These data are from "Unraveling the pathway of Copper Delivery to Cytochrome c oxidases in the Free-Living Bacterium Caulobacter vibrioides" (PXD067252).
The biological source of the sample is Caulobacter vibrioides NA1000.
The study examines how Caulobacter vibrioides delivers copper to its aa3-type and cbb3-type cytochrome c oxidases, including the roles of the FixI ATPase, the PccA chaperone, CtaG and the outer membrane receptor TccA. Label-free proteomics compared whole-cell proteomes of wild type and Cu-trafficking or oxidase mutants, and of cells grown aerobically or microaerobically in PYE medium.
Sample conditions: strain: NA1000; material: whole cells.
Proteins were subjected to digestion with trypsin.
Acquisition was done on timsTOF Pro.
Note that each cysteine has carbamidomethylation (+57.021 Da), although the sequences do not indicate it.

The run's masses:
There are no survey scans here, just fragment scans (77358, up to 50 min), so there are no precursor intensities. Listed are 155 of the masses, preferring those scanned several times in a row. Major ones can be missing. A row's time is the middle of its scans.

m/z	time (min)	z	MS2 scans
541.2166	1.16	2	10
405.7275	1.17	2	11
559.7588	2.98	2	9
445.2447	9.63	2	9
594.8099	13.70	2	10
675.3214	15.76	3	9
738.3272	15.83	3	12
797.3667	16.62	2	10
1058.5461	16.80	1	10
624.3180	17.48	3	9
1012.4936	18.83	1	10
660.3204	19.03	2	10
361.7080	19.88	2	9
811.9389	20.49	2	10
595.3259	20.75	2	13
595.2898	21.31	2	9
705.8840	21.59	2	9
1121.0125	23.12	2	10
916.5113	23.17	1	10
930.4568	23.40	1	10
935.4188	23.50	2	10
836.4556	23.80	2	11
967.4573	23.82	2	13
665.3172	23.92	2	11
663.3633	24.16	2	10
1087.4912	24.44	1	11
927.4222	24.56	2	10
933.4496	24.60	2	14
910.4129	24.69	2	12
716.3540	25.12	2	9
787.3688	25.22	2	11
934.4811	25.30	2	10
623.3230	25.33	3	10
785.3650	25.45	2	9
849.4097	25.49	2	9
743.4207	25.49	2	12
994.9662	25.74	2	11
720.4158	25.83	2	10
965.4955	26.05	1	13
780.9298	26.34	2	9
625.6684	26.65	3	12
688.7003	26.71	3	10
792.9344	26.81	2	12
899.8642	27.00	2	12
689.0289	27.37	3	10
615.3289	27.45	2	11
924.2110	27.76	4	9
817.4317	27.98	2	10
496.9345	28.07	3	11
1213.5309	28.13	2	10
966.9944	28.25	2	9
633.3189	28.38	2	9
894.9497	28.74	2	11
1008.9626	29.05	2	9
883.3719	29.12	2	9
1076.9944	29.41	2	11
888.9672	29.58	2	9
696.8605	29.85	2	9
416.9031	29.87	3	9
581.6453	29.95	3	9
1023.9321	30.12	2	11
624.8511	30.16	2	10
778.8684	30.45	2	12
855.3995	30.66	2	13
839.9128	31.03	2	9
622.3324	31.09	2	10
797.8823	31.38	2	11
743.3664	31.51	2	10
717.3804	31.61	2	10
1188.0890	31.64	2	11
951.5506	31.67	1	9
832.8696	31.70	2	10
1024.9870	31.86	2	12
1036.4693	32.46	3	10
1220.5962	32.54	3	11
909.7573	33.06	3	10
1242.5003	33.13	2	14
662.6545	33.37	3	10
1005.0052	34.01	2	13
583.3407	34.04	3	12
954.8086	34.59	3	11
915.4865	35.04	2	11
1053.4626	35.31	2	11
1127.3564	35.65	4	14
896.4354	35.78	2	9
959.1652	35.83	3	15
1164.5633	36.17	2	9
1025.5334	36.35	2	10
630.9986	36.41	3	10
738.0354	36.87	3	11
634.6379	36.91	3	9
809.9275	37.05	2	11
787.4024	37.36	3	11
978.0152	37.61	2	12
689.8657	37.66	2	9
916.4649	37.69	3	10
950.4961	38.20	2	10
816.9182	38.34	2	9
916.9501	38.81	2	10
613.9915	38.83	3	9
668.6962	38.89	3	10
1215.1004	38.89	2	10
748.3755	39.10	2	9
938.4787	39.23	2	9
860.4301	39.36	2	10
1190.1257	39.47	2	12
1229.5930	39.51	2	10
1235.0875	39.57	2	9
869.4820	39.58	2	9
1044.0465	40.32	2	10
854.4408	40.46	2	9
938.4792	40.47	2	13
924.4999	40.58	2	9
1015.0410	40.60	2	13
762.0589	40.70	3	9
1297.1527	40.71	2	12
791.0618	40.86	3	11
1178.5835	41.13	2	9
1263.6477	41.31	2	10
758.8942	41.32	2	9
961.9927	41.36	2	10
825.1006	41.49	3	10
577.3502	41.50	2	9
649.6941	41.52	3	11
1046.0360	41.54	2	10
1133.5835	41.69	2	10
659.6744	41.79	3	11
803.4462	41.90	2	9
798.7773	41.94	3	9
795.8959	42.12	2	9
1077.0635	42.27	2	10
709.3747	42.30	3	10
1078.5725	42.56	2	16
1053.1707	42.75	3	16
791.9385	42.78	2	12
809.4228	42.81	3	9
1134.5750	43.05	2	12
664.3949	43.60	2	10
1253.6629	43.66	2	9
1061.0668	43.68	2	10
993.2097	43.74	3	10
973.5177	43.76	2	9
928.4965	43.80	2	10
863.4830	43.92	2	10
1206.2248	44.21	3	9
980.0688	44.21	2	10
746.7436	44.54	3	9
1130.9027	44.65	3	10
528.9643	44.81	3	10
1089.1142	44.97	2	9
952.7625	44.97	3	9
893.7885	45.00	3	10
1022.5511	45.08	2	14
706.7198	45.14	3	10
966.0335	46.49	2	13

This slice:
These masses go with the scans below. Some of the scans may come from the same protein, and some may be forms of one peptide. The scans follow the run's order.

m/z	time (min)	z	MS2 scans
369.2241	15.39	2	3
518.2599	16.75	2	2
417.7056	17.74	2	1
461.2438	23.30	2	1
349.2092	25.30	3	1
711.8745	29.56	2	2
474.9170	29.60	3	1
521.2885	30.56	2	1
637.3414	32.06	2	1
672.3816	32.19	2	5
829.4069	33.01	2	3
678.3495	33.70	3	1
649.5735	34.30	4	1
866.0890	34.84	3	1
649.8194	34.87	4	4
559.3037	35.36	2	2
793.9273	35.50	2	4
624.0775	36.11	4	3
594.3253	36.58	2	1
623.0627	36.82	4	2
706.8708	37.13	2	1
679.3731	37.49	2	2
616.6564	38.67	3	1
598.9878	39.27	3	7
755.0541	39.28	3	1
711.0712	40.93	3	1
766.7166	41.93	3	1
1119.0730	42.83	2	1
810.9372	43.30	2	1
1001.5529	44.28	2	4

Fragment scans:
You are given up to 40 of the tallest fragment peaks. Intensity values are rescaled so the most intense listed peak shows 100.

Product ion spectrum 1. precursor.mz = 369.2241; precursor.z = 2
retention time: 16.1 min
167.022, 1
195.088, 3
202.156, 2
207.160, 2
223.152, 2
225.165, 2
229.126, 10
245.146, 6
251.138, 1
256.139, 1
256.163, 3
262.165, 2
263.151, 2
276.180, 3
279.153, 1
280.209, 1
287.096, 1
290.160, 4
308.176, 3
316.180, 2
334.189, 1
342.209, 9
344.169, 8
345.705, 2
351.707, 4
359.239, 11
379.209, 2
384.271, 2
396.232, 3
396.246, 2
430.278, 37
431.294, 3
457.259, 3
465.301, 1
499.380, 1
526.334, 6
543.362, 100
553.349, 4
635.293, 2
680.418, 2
Marked peaks: y3 359.239, y4 430.278, y5 543.362, y6 680.418, b2 195.088, b3 308.176, b4 379.209, y2-NH3 229.126, y3-NH3 342.209, y5-NH3 526.334, b3-H2O 290.160
Peptide call: GHLAIAR (95%)
From: Xaa-pro aminopeptidase (CCNA_01593, A0A0H3C8H0)

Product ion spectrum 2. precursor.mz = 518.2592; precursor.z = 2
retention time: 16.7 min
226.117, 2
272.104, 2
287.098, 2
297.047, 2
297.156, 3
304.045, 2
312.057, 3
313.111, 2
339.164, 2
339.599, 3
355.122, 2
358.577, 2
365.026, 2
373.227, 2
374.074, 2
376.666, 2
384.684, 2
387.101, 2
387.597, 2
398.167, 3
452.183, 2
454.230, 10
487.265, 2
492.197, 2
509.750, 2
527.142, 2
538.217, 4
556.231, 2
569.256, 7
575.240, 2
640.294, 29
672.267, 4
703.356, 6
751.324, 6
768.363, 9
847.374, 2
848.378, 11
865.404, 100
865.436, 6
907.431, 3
Marked peaks: y4 454.230, y5 569.256, y6 640.294, y7++ 384.684, y8 865.404, y7-NH3 751.324, y8-NH3 848.378, prec-NH3++ 509.750, internal PQ 226.117, internal PQA 297.156
Peptide call: AVPQADGSYK (99%)
From: 3-methylmercaptopropionyl-CoA dehydrogenase (CCNA_00078, A0A0H3C3Q3)

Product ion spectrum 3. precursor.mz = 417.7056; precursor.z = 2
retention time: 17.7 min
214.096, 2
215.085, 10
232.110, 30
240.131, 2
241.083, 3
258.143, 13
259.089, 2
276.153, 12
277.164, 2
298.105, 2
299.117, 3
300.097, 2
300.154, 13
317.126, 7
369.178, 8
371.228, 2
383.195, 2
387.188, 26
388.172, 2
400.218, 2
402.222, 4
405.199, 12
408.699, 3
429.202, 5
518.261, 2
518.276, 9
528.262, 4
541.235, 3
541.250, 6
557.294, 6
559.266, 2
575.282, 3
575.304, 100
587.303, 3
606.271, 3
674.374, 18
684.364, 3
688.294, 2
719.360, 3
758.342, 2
Marked peaks: y2 276.153, y3 405.199, y4 518.276, y5 575.304, y6 674.374, b3 317.126, b6 688.294, y2-H2O 258.143, y3-H2O 387.188, y3-NH3 388.172, y5-H2O 557.294, b3-H2O 299.117, b5-H2O 541.250, a2 232.110, prec-H2O++ 408.699, internal GLE 300.154
Peptide call: CVGLEEK (99%)
From: 3-methylmercaptopropionyl-CoA dehydrogenase (CCNA_00078, A0A0H3C3Q3)

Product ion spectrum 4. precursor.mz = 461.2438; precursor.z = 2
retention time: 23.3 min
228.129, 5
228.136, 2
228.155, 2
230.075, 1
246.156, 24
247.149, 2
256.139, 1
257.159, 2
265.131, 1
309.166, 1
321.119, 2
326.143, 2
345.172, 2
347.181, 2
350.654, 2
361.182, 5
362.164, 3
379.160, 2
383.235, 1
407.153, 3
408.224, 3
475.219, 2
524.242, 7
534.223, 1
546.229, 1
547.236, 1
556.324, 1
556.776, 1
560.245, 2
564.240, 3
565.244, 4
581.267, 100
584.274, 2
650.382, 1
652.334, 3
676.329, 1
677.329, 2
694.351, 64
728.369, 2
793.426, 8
Marked peaks: y2 246.156, y3 361.182, y4 524.242, y5 581.267, y6 694.351, y7 793.426, b3 228.136, b7 676.329, y5-NH3 564.240, y6-NH3 677.329, internal GYDA 407.153
Peptide call: GAVIGYDAR (99%)
From: Xaa-pro aminopeptidase (CCNA_01593, A0A0H3C8H0)

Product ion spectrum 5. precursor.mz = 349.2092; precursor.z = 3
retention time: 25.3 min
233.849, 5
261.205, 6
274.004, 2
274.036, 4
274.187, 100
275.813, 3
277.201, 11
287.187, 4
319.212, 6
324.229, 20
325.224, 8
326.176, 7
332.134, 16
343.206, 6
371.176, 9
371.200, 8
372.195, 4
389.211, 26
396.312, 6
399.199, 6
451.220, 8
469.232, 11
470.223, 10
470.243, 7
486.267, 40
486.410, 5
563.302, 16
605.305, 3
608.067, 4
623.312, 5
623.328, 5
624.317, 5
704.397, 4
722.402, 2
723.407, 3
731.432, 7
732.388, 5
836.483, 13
Marked peaks: y2 274.187, y3 389.211, y4 486.267, y5 623.328, y6 722.402, b3 324.229, y3-H2O 371.200, y4-NH3 469.232, y5-H2O 605.305, y6-H2O 704.397, prec-H2O+++ 343.206
Peptide call: PIIVHPDVR (99%)
From: 3-methylmercaptopropionyl-CoA dehydrogenase (CCNA_00078, A0A0H3C3Q3)

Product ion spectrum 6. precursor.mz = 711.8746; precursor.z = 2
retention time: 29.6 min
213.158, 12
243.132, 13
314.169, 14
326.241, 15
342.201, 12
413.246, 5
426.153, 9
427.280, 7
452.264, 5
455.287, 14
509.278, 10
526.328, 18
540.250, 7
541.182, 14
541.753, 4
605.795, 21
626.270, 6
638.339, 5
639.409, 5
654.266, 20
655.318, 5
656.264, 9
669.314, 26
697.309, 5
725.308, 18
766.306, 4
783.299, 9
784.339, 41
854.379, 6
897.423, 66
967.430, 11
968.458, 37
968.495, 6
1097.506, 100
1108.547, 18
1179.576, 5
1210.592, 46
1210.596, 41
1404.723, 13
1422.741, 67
Marked peaks: y4 452.264, y5 509.278, y6 669.314, y7 784.339, y8 897.423, y9 968.458, y10 1097.506, y11 1210.592, y11++ 605.795, b2 213.158, b3 326.241, b4 455.287, b5 526.328, b6 639.409, b10 1108.547, b11 1179.576, y10-H2O++ 540.250, prec 1422.741, internal IE 243.132, internal IEA 314.169, internal VIE 342.201, internal CGHA 426.153
Peptide call: IVIEAIDCGHAPK (99%)
From: 23S rRNA methyltransferase (CCNA_01245, A0A0H3C6W2)

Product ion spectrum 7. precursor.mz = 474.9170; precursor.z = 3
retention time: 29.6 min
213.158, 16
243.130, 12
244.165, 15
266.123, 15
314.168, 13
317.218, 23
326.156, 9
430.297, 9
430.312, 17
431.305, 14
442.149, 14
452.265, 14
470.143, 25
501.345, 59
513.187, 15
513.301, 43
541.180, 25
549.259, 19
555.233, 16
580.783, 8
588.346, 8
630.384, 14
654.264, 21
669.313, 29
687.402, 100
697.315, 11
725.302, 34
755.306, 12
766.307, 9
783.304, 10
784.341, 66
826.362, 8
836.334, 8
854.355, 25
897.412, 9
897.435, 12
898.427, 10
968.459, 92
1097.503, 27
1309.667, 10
Same neutral mass as scan 6, in a different charge state and at about the same time. Shared peaks include scan 6's b2, y4, y6, y7, y8, y9 and y10.
Marked peaks: y2 244.165, y4 452.265, y6 669.313, y7 784.341, y8 897.435, y9 968.459, y10 1097.503, y10++ 549.259, y12 1309.667, b2 213.158, internal GHA 266.123, internal IEA 314.168, internal DCGH 470.143
Peptide call: IVIEAIDCGHAPK (99%)
From: 23S rRNA methyltransferase (CCNA_01245, A0A0H3C6W2)

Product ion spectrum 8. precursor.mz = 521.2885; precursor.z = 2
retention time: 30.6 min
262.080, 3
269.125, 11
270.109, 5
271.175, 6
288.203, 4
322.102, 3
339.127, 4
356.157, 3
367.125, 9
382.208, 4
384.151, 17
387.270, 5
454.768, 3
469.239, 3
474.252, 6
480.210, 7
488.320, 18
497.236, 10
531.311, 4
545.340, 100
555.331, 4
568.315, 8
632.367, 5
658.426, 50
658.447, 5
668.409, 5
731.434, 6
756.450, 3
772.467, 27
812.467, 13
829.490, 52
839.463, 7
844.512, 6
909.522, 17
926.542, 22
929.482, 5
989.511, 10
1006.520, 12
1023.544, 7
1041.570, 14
Marked peaks: y2 288.203, y3 387.270, y4 488.320, y5 545.340, y6 658.426, y7 772.467, y8 829.490, y9 926.542, b3 270.109, b4 384.151, b5 497.236, y2-NH3 271.175, y8-NH3 812.467, y9-NH3 909.522, y9-H2O++ 454.768, b4-NH3 367.125, b5-NH3 480.210, a4 356.157, a5 469.239, prec 1041.570, internal PGN 269.125, internal PGNL 382.208
Peptide call: DPGNLGTVIR (99%)
From: 23S rRNA methyltransferase (CCNA_01245, A0A0H3C6W2)

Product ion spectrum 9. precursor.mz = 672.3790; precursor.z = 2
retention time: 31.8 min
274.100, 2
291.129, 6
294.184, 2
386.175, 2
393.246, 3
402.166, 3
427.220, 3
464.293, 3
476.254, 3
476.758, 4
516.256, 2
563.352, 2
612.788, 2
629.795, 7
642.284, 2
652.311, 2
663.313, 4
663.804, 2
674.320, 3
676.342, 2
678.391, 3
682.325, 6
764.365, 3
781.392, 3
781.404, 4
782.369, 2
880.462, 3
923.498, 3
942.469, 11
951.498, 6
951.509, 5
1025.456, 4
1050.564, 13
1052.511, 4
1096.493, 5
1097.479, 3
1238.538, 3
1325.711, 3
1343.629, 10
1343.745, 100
Marked peaks: y2 294.184, y3 393.246, y4 464.293, y5 563.352, b3 386.175, b6 682.325, b7 781.392, b8 880.462, b9 951.498, b9++ 476.254, b10 1050.564, b7-NH3 764.365, a9 923.498, prec 1343.745
Peptide call: RDNPQAVVAVFK (99%)
From: 23S rRNA methyltransferase (CCNA_01245, A0A0H3C6W2)

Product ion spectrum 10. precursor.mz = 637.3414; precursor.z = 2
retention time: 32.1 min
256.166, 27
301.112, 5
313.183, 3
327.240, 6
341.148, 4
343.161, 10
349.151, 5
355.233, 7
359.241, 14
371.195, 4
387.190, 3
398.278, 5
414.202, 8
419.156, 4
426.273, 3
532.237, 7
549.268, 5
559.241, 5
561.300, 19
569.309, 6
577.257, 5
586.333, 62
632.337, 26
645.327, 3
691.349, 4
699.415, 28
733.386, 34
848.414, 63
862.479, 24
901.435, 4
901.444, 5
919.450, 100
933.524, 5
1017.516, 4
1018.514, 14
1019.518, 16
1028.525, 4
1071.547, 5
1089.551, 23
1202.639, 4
Marked peaks: y3 359.241, y5 561.300, y6 632.337, y7 733.386, y8 848.414, y9 919.450, y10 1018.514, y11 1089.551, y12 1202.639, b3 256.166, b4 355.233, b5 426.273, b11 1028.525, y9-H2O 901.435, y11-H2O 1071.547, a4 327.240, a5 398.278, internal VADT 387.190, y10 M+1 1019.518
Peptide call: ALAVADTASDLAR (99%)
From: Shikimate dehydrogenase (NADP(+)) (aroE, B8GWW0)

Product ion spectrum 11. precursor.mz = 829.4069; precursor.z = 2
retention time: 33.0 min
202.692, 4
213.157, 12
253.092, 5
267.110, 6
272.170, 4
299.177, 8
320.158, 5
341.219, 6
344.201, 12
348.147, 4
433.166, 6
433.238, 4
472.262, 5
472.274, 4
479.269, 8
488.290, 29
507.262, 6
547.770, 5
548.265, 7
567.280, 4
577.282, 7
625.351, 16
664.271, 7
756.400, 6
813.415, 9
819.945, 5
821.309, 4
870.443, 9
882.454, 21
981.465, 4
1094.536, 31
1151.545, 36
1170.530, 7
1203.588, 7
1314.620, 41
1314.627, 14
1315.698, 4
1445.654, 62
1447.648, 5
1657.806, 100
Marked peaks: y4 488.290, y5 625.351, y8 882.454, y10 1094.536, y10++ 547.770, y11 1151.545, y12 1314.620, y13 1445.654, b2 213.157, b3 344.201, b4 507.262, b11 1170.530, y11-H2O++ 567.280, a4 479.269, prec 1657.806, internal DH 253.092
Peptide call: IVMYGPDAADHPMLK (99%)
From: 23S rRNA methyltransferase (CCNA_01245, A0A0H3C6W2)

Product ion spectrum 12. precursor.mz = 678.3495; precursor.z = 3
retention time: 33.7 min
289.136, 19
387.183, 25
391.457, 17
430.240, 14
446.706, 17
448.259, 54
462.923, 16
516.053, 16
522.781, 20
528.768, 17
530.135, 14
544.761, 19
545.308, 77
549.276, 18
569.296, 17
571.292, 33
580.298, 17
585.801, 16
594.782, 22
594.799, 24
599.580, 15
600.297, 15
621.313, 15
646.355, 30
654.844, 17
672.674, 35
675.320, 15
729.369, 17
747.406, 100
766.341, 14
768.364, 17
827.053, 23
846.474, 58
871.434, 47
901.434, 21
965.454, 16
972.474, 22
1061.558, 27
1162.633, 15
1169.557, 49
Marked peaks: y4 448.259, y5 545.308, y6 646.355, y7 747.406, y8 846.474, y10 1061.558, y11 1162.633, b6 675.320, b8 871.434, b9 972.474, y10-NH3++ 522.781, b11-H2O 1169.557, prec-NH3+++ 672.674, internal CK 289.136
Peptide call: TGCKLDPVTNTVTTPPGFK (90%)
From: 3-methylmercaptopropionyl-CoA dehydrogenase (CCNA_00078, A0A0H3C3Q3)

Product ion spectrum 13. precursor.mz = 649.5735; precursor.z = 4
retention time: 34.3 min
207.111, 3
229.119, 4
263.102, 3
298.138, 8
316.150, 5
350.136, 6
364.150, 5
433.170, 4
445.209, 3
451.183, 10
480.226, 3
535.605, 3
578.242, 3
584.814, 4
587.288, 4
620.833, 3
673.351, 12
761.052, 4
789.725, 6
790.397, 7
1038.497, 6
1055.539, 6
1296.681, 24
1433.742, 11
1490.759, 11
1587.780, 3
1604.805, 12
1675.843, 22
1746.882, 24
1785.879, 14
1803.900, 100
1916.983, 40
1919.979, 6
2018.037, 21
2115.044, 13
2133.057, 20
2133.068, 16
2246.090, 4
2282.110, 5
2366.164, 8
Marked peaks: y8 1055.539, y9++ 584.814, y11 1296.681, y12 1433.742, y13 1490.759, y14 1604.805, y14+++ 535.605, y15 1675.843, y16 1746.882, y17 1803.900, y18 1916.983, y19 2018.037, y19+++ 673.351, y20 2133.057, y22+++ 789.725, b2 229.119, b3 316.150, b5 578.242, y14-NH3 1587.780, y17-H2O 1785.879, y20-H2O 2115.044, b3-H2O 298.138, b4-H2O 445.209, internal FD 263.102, internal SFD 350.136, internal FDT 364.150, internal SFDT 451.183
Peptide call: DLSFDTIGAANGHGALPHYRPTER (99%)
From: Xaa-pro aminopeptidase (CCNA_01593, A0A0H3C8H0)

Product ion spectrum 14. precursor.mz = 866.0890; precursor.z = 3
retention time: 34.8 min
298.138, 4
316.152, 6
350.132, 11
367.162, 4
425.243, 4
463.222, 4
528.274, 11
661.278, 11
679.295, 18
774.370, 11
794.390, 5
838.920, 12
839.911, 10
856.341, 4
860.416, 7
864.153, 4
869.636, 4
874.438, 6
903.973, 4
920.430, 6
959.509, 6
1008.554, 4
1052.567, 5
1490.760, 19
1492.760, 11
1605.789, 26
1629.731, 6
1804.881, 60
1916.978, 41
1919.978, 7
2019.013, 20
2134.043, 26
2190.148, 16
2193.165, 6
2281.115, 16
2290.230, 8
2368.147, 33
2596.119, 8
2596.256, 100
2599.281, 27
Against scan 13, this peptide measures about 0.98 Da heavier. Recurring here: that scan's b3 and y13. Moved by the same mass: scan 13's y14 to 1605.789, y17 to 1804.881, y19 to 2019.013, y20 to 2134.043.
Marked peaks: y8++ 528.274, y13 1490.760, y14 1605.789, y15++ 838.920, y16++ 874.438, y17 1804.881, y19 2019.013, y20 2134.043, y21 2281.115, y22 2368.147, b3 316.152, b4 463.222, b6 679.295, b9 920.430, y14-H2O++ 794.390, b3-H2O 298.138, b6-H2O 661.278, b7-H2O 774.370, prec-NH3+++ 860.416, prec 2596.256
Peptide call: DLSFDTIGAAN(deam)GHGALPHYRPTER (90%)
From: Xaa-pro aminopeptidase (CCNA_01593, A0A0H3C8H0)

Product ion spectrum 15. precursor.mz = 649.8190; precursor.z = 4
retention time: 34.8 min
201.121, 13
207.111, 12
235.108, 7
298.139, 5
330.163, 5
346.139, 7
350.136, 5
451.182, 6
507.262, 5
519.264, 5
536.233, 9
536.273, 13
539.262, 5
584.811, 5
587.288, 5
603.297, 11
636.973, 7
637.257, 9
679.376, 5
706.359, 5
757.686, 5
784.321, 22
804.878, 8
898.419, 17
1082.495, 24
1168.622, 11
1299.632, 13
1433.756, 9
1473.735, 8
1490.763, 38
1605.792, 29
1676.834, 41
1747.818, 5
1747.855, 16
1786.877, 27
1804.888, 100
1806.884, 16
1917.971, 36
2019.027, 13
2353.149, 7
Same neutral mass as scan 14, at another charge and at about the same time. Recurring here: that scan's y13, y14, y17 and y19.
Marked peaks: y9 1168.622, y9++ 584.811, y12 1433.756, y13 1490.763, y14 1605.792, y15 1676.834, y16 1747.855, y17 1804.888, y18 1917.971, y19 2019.027, y8-H2O++ 519.264, y13-NH3 1473.735, y17-H2O 1786.877, b3-H2O 298.139, a2 201.121, internal SF-CO 207.111, internal SF 235.108, internal SFD 350.136, internal SFDT 451.182
Peptide call: DLSFDTIGAAN(deam)GHGALPHYRPTER (90%)
From: Xaa-pro aminopeptidase (CCNA_01593, A0A0H3C8H0)

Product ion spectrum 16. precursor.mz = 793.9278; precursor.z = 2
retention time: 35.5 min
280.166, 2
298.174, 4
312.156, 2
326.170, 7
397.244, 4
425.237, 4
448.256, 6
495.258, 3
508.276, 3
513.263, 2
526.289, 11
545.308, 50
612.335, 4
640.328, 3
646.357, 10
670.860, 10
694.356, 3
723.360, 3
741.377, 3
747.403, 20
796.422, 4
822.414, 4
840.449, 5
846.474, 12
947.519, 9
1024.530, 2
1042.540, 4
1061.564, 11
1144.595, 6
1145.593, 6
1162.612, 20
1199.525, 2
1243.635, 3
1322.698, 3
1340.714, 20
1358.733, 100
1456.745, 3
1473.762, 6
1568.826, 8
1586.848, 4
Against scan 12, the neutral mass is about 446.19 Da lighter. Recurring here: that scan's y4, y5, y6, y7, y8, y10 and y11. Moved by the same mass: that scan's b8 to 425.237 (b4 here), b9 to 526.289 (b5 here).
Marked peaks: y4 448.256, y5 545.308, y6 646.357, y7 747.403, y8 846.474, y9 947.519, y10 1061.564, y11 1162.612, y13 1358.733, y14 1473.762, b3 326.170, b4 425.237, b5 526.289, b6 640.328, b7 741.377, b8 840.449, b10 1042.540, y11-H2O 1144.595, y11-NH3 1145.593, y13-H2O 1340.714, y13-H2O++ 670.860, y14-NH3 1456.745, b5-H2O 508.276, b7-H2O 723.360, b10-H2O 1024.530, a3 298.174, a4 397.244, a6 612.335, prec 1586.848, internal DPV 312.156
Peptide call: LDPVTNTVTTPPGFK (99%)
From: 3-methylmercaptopropionyl-CoA dehydrogenase (CCNA_00078, A0A0H3C3Q3)

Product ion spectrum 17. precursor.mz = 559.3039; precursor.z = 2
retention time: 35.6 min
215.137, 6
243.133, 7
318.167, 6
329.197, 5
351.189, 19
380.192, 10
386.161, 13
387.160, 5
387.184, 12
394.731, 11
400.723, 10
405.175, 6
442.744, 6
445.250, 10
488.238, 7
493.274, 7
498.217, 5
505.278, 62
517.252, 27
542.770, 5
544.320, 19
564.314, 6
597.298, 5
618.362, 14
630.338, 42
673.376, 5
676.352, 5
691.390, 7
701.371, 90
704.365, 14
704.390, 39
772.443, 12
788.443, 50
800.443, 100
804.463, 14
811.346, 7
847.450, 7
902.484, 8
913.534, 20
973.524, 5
Marked peaks: y3 318.167, b4 517.252, b5 630.338, b6 701.371, b6++ 351.189, b7 800.443, b7++ 400.723, b8 913.534, b3-H2O 386.161, a6 673.376, a7 772.443, internal EI-CO 215.137, internal EI 243.133, internal HEI 380.192, internal HEIL 493.274
Peptide call: HHEILAVLEG (99%)
From: DUF2199 domain-containing protein (CCNA_03290, A0A0H3CBZ4)

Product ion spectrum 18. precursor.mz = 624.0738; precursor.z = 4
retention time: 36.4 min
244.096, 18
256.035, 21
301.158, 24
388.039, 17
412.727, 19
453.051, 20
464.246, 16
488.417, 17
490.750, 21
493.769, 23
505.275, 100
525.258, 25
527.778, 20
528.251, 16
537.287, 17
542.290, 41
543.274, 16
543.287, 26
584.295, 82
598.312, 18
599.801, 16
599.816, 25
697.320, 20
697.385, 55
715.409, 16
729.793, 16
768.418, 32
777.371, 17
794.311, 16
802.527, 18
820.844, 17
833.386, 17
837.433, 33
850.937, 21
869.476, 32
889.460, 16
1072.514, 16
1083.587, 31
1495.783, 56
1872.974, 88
Marked peaks: y8 889.460, y9++ 493.769, y10 1083.587, y10++ 542.290, y14 1495.783, b4 584.295, b5 697.385, b6 768.418, b7 869.476, b8-H2O++ 490.750
Peptide call: FLHWLATEGQINPPDEKEAVAK (90%)
From: Xaa-pro aminopeptidase (CCNA_01593, A0A0H3C8H0)

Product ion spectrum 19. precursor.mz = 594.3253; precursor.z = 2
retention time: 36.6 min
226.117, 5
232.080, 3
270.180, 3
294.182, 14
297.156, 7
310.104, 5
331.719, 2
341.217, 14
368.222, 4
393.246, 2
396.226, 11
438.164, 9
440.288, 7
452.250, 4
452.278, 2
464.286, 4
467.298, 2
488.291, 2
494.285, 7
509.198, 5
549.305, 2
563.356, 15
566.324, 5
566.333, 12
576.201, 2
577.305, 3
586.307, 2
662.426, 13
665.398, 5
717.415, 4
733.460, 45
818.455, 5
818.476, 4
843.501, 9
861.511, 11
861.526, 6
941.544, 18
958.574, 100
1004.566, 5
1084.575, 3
Against scan 9, this peptide measures about 156.11 Da lighter. Shared peaks include scan 9's y2, y3, y4 and y5.
Marked peaks: y2 294.182, y3 393.246, y4 464.286, y5 563.356, y6 662.426, y6++ 331.719, y7 733.460, y8 861.526, y9 958.574, y9-NH3 941.544, b3-NH3 310.104, b4-NH3 438.164, b5-NH3 509.198, internal PQ 226.117, internal AVV 270.180, internal PQA 297.156, internal AVVA 341.217, internal PQAV 396.226, internal PQAVVA 566.333
Peptide call: DNPQAVVAVFK (99%)
From: 23S rRNA methyltransferase (CCNA_01245, A0A0H3C6W2)

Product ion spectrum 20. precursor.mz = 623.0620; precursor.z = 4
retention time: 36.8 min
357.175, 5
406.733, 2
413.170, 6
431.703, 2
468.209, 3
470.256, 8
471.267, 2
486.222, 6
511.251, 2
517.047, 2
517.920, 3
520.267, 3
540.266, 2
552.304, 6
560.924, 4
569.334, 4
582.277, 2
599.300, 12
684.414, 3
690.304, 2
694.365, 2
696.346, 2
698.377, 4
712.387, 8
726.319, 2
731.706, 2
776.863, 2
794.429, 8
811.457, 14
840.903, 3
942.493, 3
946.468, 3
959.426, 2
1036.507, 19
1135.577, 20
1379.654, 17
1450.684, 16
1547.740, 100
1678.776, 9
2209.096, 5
Marked peaks: y4 540.266, y9 1036.507, y10 1135.577, y12 1379.654, y13 1450.684, y14 1547.740, y15 1678.776, b3 357.175, b4 470.256, b5 599.300, b6 712.387, b7 811.457, b8 942.493, b5-NH3 582.277, b6-H2O 694.365, b7-NH3 794.429, internal ENLE 486.222
Peptide call: IENLEIVMPAEDVPGGERPMHR (99%)
From: Xaa-pro aminopeptidase (CCNA_01593, A0A0H3C8H0)

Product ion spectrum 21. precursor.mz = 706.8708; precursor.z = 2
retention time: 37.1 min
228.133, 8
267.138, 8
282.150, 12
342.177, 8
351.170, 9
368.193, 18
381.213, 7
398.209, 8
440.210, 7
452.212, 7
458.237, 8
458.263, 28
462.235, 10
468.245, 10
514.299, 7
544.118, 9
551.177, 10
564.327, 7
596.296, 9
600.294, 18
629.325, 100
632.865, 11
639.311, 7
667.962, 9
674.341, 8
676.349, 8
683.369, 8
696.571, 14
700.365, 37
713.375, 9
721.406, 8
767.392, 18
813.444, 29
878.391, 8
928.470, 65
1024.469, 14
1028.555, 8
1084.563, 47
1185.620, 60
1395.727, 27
Marked peaks: y5 629.325, y6 700.365, y7 813.444, y8 928.470, y10 1084.563, y11 1185.620, b2 228.133, b6 600.294, b7 713.375, y6-NH3++ 342.177, b4-H2O 368.193, b5-NH3 468.245, b8-NH3 767.392
Peptide call: NLTGVDLAPEIDR (99%)
From: PDZ domain trypsin-like serine protease (CCNA_03396, A0A0H3CET4)

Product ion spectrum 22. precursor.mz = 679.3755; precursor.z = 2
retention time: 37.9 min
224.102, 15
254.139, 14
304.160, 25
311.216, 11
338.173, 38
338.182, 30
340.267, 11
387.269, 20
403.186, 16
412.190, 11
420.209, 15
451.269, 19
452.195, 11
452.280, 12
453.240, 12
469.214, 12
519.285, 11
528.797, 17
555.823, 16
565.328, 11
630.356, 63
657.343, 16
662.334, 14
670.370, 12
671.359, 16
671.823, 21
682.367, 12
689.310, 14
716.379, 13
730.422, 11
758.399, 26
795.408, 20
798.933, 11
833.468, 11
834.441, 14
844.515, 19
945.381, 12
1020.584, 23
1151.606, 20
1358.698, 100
Marked peaks: y2 304.160, y8 1020.584, b3 338.182, b4 451.269, prec-H2O++ 670.370
Peptide call: SHIILYVLDER (90%)
From: Toxin ParE4 (parE4, Q9A459)

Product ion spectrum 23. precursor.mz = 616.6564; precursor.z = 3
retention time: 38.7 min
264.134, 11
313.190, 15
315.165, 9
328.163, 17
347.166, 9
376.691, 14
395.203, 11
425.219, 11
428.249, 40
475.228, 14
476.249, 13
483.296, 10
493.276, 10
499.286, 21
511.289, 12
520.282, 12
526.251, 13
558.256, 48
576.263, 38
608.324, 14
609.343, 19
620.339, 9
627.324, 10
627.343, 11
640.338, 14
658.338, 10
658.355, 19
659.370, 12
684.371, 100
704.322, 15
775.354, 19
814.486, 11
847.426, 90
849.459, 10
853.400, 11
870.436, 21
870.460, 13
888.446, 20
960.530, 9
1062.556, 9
Marked peaks: y4 428.249, y5 499.286, y6 627.343, y7 684.371, y8 847.426, y9 960.530, b3 313.190, b5 511.289, b6 658.355, b8 888.446, y6-H2O 609.343, b5-H2O 493.276, b6-H2O 640.338, b8-H2O 870.436, internal PTFET 576.263
Peptide call: QAIPTFETIYGQAPSPK (99%)
From: Shikimate dehydrogenase (NADP(+)) (aroE, B8GWW0)

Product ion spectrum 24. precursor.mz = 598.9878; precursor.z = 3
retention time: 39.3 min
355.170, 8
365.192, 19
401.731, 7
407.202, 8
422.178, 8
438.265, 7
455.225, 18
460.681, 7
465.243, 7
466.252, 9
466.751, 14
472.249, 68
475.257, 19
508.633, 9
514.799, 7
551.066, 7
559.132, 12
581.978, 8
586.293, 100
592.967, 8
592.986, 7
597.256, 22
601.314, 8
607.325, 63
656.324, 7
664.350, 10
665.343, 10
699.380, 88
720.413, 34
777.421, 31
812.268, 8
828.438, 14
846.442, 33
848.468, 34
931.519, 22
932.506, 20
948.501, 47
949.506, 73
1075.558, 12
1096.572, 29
Marked peaks: y4 472.249, y5 586.293, y6 699.380, y7 846.442, y10 1075.558, b4 365.192, b6 607.325, b8 777.421, b9 848.468, b10 949.506, b10++ 475.257, b11 1096.572, y4-NH3 455.225, y7-H2O 828.438, y8-H2O++ 465.243, b10-H2O++ 466.252, prec-H2O+++ 592.986
Peptide call: LHGGLEIGATFLNPEAR (99%)
From: Ribosomal-protein-alanine acetyltransferase (CCNA_00727, A0A0H3C652)

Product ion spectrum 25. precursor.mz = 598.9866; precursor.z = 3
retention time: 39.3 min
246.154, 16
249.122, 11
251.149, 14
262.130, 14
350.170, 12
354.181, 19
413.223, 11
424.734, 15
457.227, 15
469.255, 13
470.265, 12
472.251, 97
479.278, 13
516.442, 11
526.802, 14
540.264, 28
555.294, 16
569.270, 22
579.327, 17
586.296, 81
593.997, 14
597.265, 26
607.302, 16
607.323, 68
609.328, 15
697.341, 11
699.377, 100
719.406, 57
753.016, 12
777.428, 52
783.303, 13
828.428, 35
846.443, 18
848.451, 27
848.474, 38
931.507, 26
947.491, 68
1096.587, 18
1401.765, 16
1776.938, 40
The same precursor as scan 24 and at about the same time. Recurring here: that scan's b6, b8, b9, b11, y4, y5, y6 and y7.
Marked peaks: y2 246.154, y4 472.251, y5 586.296, y6 699.377, y7 846.443, y8 947.491, b2 251.149, b6 607.323, b8 777.428, b9 848.451, b9++ 424.734, b11 1096.587, y5-NH3 569.270, y7-H2O 828.428, b10-H2O 931.507, a6 579.327, internal TF 249.122
Peptide call: LHGGLEIGATFLNPEAR (99%)
From: Ribosomal-protein-alanine acetyltransferase (CCNA_00727, A0A0H3C652)

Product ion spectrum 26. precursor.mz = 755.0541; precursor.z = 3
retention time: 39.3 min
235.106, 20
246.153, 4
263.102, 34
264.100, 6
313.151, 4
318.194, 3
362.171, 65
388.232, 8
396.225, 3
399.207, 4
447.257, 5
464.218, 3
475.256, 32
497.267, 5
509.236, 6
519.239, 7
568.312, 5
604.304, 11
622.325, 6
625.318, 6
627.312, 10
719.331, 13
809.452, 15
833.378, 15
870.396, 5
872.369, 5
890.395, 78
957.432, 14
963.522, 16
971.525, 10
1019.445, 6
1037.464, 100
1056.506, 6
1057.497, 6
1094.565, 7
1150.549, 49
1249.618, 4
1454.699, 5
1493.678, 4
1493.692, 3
Marked peaks: y5 627.312, y7 870.396, y8 957.432, y9 1056.506, y13 1454.699, b5 497.267, b6 568.312, b8 809.452, b10 963.522, b11 1094.565, y13-NH3++ 719.331
Peptide call: APNTIALQPGMIVSNEPGYYK (90%)
From: Xaa-pro aminopeptidase (CCNA_01593, A0A0H3C8H0)

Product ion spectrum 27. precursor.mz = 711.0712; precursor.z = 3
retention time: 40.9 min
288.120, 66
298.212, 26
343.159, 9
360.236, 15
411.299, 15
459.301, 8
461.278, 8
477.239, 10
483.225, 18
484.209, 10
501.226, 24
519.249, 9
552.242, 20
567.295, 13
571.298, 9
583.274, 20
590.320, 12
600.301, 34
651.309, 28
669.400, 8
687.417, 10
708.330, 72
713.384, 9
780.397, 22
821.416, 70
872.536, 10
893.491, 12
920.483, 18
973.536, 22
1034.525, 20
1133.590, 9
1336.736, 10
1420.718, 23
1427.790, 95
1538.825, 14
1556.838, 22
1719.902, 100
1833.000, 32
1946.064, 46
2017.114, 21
Marked peaks: y3 360.236, y4 459.301, y6 687.417, y14 1427.790, y15 1556.838, y16 1719.902, y17 1833.000, y18 1946.064, y18++ 973.536, y19 2017.114, b3 298.212, b4 411.299, y6-H2O 669.400, y15-H2O 1538.825, internal EGT 288.120, internal ALIY 461.278
Peptide call: IALIYEGTNGVQALDLVGRK with an M+1 precursor (90%)
From: 3-methylmercaptopropionyl-CoA dehydrogenase (CCNA_00078, A0A0H3C3Q3)

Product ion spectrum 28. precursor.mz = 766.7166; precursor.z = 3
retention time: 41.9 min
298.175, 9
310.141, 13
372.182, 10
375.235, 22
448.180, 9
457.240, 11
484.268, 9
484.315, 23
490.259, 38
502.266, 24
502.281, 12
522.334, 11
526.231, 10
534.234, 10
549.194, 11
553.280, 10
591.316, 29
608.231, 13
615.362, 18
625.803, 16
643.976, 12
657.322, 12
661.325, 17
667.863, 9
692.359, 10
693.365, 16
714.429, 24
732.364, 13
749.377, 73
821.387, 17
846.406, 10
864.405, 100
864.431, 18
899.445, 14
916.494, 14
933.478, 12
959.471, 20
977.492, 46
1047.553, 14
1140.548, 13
Marked peaks: y3 375.235, y4 490.259, y5 591.316, y6 692.359, y7 749.377, y8 864.405, y9 977.492, y10 1140.548, b5 502.266, b6 615.362, b7 714.429, b9 916.494, y7-NH3 732.364, y8-H2O 846.406, y9-H2O 959.471, y11-H2O++ 625.803, b5-H2O 484.268
Peptide call: MGSLLLVDSGGQYLDGTTDVTR (99%)
From: Xaa-pro aminopeptidase (CCNA_01593, A0A0H3C8H0)

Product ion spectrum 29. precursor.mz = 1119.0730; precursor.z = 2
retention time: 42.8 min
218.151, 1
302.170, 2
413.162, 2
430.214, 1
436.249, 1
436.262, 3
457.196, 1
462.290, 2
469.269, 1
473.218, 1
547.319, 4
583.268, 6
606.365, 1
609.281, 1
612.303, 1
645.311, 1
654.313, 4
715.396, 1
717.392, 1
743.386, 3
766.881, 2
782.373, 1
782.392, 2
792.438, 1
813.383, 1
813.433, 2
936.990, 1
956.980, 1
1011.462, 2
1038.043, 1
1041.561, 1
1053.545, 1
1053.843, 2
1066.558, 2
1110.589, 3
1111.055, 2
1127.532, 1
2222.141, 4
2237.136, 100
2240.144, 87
Marked peaks: y2 218.151, y4 436.262, y6 606.365, y11 1110.589, b9 813.433, b12 1127.532, y22-H2O++ 1053.545
Peptide call: LGVGMQGVAQGEAAYQAAVAFAK (60%)
From: 3-methylmercaptopropionyl-CoA dehydrogenase (CCNA_00078, A0A0H3C3Q3), if the peptide is right

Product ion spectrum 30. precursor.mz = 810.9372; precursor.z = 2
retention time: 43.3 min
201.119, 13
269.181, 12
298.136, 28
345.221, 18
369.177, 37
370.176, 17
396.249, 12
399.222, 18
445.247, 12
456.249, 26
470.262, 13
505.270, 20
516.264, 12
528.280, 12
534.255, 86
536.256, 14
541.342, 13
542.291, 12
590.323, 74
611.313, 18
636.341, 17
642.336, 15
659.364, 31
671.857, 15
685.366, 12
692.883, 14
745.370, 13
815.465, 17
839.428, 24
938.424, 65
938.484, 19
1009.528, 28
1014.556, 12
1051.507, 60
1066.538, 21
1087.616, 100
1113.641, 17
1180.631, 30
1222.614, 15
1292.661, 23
Marked peaks: y5 534.255, b7 659.364, b11 1087.616, b14++ 692.883, b5-NH3 470.262, b7-NH3 642.336, internal PAEA 369.177
Peptide call: LKTGSATLMALPAEAF (60%)
From: 3-methylmercaptopropionyl-CoA dehydrogenase (CCNA_00078, A0A0H3C3Q3), if the peptide is right
Apparently also in the isolation window: DLVAGILEDEGYAVR (2+, m/z 810.42): b4 399.222, b5 456.249, y8 938.424, y9 1051.507

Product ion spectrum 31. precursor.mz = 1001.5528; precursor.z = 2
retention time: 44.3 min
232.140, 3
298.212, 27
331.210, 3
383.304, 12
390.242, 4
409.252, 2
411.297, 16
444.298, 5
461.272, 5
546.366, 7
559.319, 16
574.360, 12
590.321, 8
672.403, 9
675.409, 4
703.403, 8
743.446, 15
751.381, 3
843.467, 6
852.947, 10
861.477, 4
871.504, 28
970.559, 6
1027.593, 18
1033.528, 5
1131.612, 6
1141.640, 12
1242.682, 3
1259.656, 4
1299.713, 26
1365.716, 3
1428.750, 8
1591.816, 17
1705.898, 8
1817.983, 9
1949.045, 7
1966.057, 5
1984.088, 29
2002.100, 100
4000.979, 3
Marked peaks: y2 232.140, y3 331.210, y4 444.298, y5 559.319, y6 672.403, y7 743.446, y8 871.504, y9 970.559, y10 1027.593, y11 1141.640, y12 1242.682, y13 1299.713, y14 1428.750, y15 1591.816, y16++ 852.947, y17 1817.983, b3 298.212, b4 411.297, b5 574.360, b6 703.403, b8 861.477, b11 1131.612, b12 1259.656, b8-H2O 843.467, a4 383.304, a5 546.366, a6 675.409, prec 2002.100, internal LIY 390.242
Peptide call: IALIYEGTNGVQALDLVGR (99%)
From: 3-methylmercaptopropionyl-CoA dehydrogenase (CCNA_00078, A0A0H3C3Q3)

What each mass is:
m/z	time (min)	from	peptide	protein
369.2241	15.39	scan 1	GHLAIAR	Xaa-pro aminopeptidase (A0A0H3C8H0)
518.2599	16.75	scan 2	AVPQADGSYK	3-methylmercaptopropionyl-CoA dehydrogenase (A0A0H3C3Q3)
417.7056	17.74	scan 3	CVGLEEK	3-methylmercaptopropionyl-CoA dehydrogenase (A0A0H3C3Q3)
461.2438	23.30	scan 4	GAVIGYDAR	Xaa-pro aminopeptidase (A0A0H3C8H0)
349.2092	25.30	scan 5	PIIVHPDVR	3-methylmercaptopropionyl-CoA dehydrogenase (A0A0H3C3Q3)
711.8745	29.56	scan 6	IVIEAIDCGHAPK	23S rRNA methyltransferase (A0A0H3C6W2)
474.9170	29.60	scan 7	IVIEAIDCGHAPK	23S rRNA methyltransferase (A0A0H3C6W2)
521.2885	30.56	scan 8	DPGNLGTVIR	23S rRNA methyltransferase (A0A0H3C6W2)
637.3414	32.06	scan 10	ALAVADTASDLAR	aroE
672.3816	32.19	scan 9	RDNPQAVVAVFK	23S rRNA methyltransferase (A0A0H3C6W2)
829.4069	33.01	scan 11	IVMYGPDAADHPMLK	23S rRNA methyltransferase (A0A0H3C6W2)
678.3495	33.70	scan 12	TGCKLDPVTNTVTTPPGFK	3-methylmercaptopropionyl-CoA dehydrogenase (A0A0H3C3Q3)
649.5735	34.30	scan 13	DLSFDTIGAANGHGALPHYRPTER	Xaa-pro aminopeptidase (A0A0H3C8H0)
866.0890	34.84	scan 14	DLSFDTIGAAN(deam)GHGALPHYRPTER	Xaa-pro aminopeptidase (A0A0H3C8H0)
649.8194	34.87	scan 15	DLSFDTIGAAN(deam)GHGALPHYRPTER	Xaa-pro aminopeptidase (A0A0H3C8H0)
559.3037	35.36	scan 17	HHEILAVLEG	DUF2199 domain-containing protein (A0A0H3CBZ4)
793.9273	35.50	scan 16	LDPVTNTVTTPPGFK	3-methylmercaptopropionyl-CoA dehydrogenase (A0A0H3C3Q3)
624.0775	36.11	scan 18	FLHWLATEGQINPPDEKEAVAK	Xaa-pro aminopeptidase (A0A0H3C8H0)
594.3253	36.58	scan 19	DNPQAVVAVFK	23S rRNA methyltransferase (A0A0H3C6W2)
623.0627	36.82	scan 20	IENLEIVMPAEDVPGGERPMHR	Xaa-pro aminopeptidase (A0A0H3C8H0)
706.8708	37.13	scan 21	NLTGVDLAPEIDR	PDZ domain trypsin-like serine protease (A0A0H3CET4)
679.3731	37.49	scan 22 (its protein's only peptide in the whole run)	SHIILYVLDER	parE4 (rests on one peptide)
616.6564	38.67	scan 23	QAIPTFETIYGQAPSPK	aroE
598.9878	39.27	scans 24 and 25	LHGGLEIGATFLNPEAR	Ribosomal-protein-alanine acetyltransferase (A0A0H3C652)
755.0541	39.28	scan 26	APNTIALQPGMIVSNEPGYYK	Xaa-pro aminopeptidase (A0A0H3C8H0)
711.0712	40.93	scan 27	IALIYEGTNGVQALDLVGRK with an M+1 precursor	3-methylmercaptopropionyl-CoA dehydrogenase (A0A0H3C3Q3)
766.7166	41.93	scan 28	MGSLLLVDSGGQYLDGTTDVTR	Xaa-pro aminopeptidase (A0A0H3C8H0)
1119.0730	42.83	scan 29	LGVGMQGVAQGEAAYQAAVAFAK (uncertain)	3-methylmercaptopropionyl-CoA dehydrogenase (A0A0H3C3Q3), if the peptide is right
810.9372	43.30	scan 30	LKTGSATLMALPAEAF (uncertain)	3-methylmercaptopropionyl-CoA dehydrogenase (A0A0H3C3Q3), if the peptide is right
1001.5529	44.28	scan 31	IALIYEGTNGVQALDLVGR	3-methylmercaptopropionyl-CoA dehydrogenase (A0A0H3C3Q3)

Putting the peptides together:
- Scans 1, 4, 13, 14, 15, 18, 20, 26 and 28: 7 peptides of Xaa-pro aminopeptidase (CCNA_01593, A0A0H3C8H0). These scans cover residues 114-122, 334-355, 368-391, 398-419, 440-446, 497-517 and 525-546 of its 603 residues.
- Scans 2, 3, 5, 12, 16, 27 and 31: 7 peptides of 3-methylmercaptopropionyl-CoA dehydrogenase (CCNA_00078, A0A0H3C3Q3). These scans cover residues 62-80, 181-190, 252-258, 340-348 and 437-456 of its 597 residues. Scans 29 and 30 may belong here too.
- Scans 6, 7, 8, 9, 11 and 19: 5 peptides of 23S rRNA methyltransferase (CCNA_01245, A0A0H3C6W2). These scans cover residues 39-66, 93-104 and 129-138 of its 263 residues.
- Scans 10 and 23: 2 peptides of Shikimate dehydrogenase (NADP(+)) (aroE, B8GWW0). These scans cover residues 76-88 and 255-271 of its 285 residues.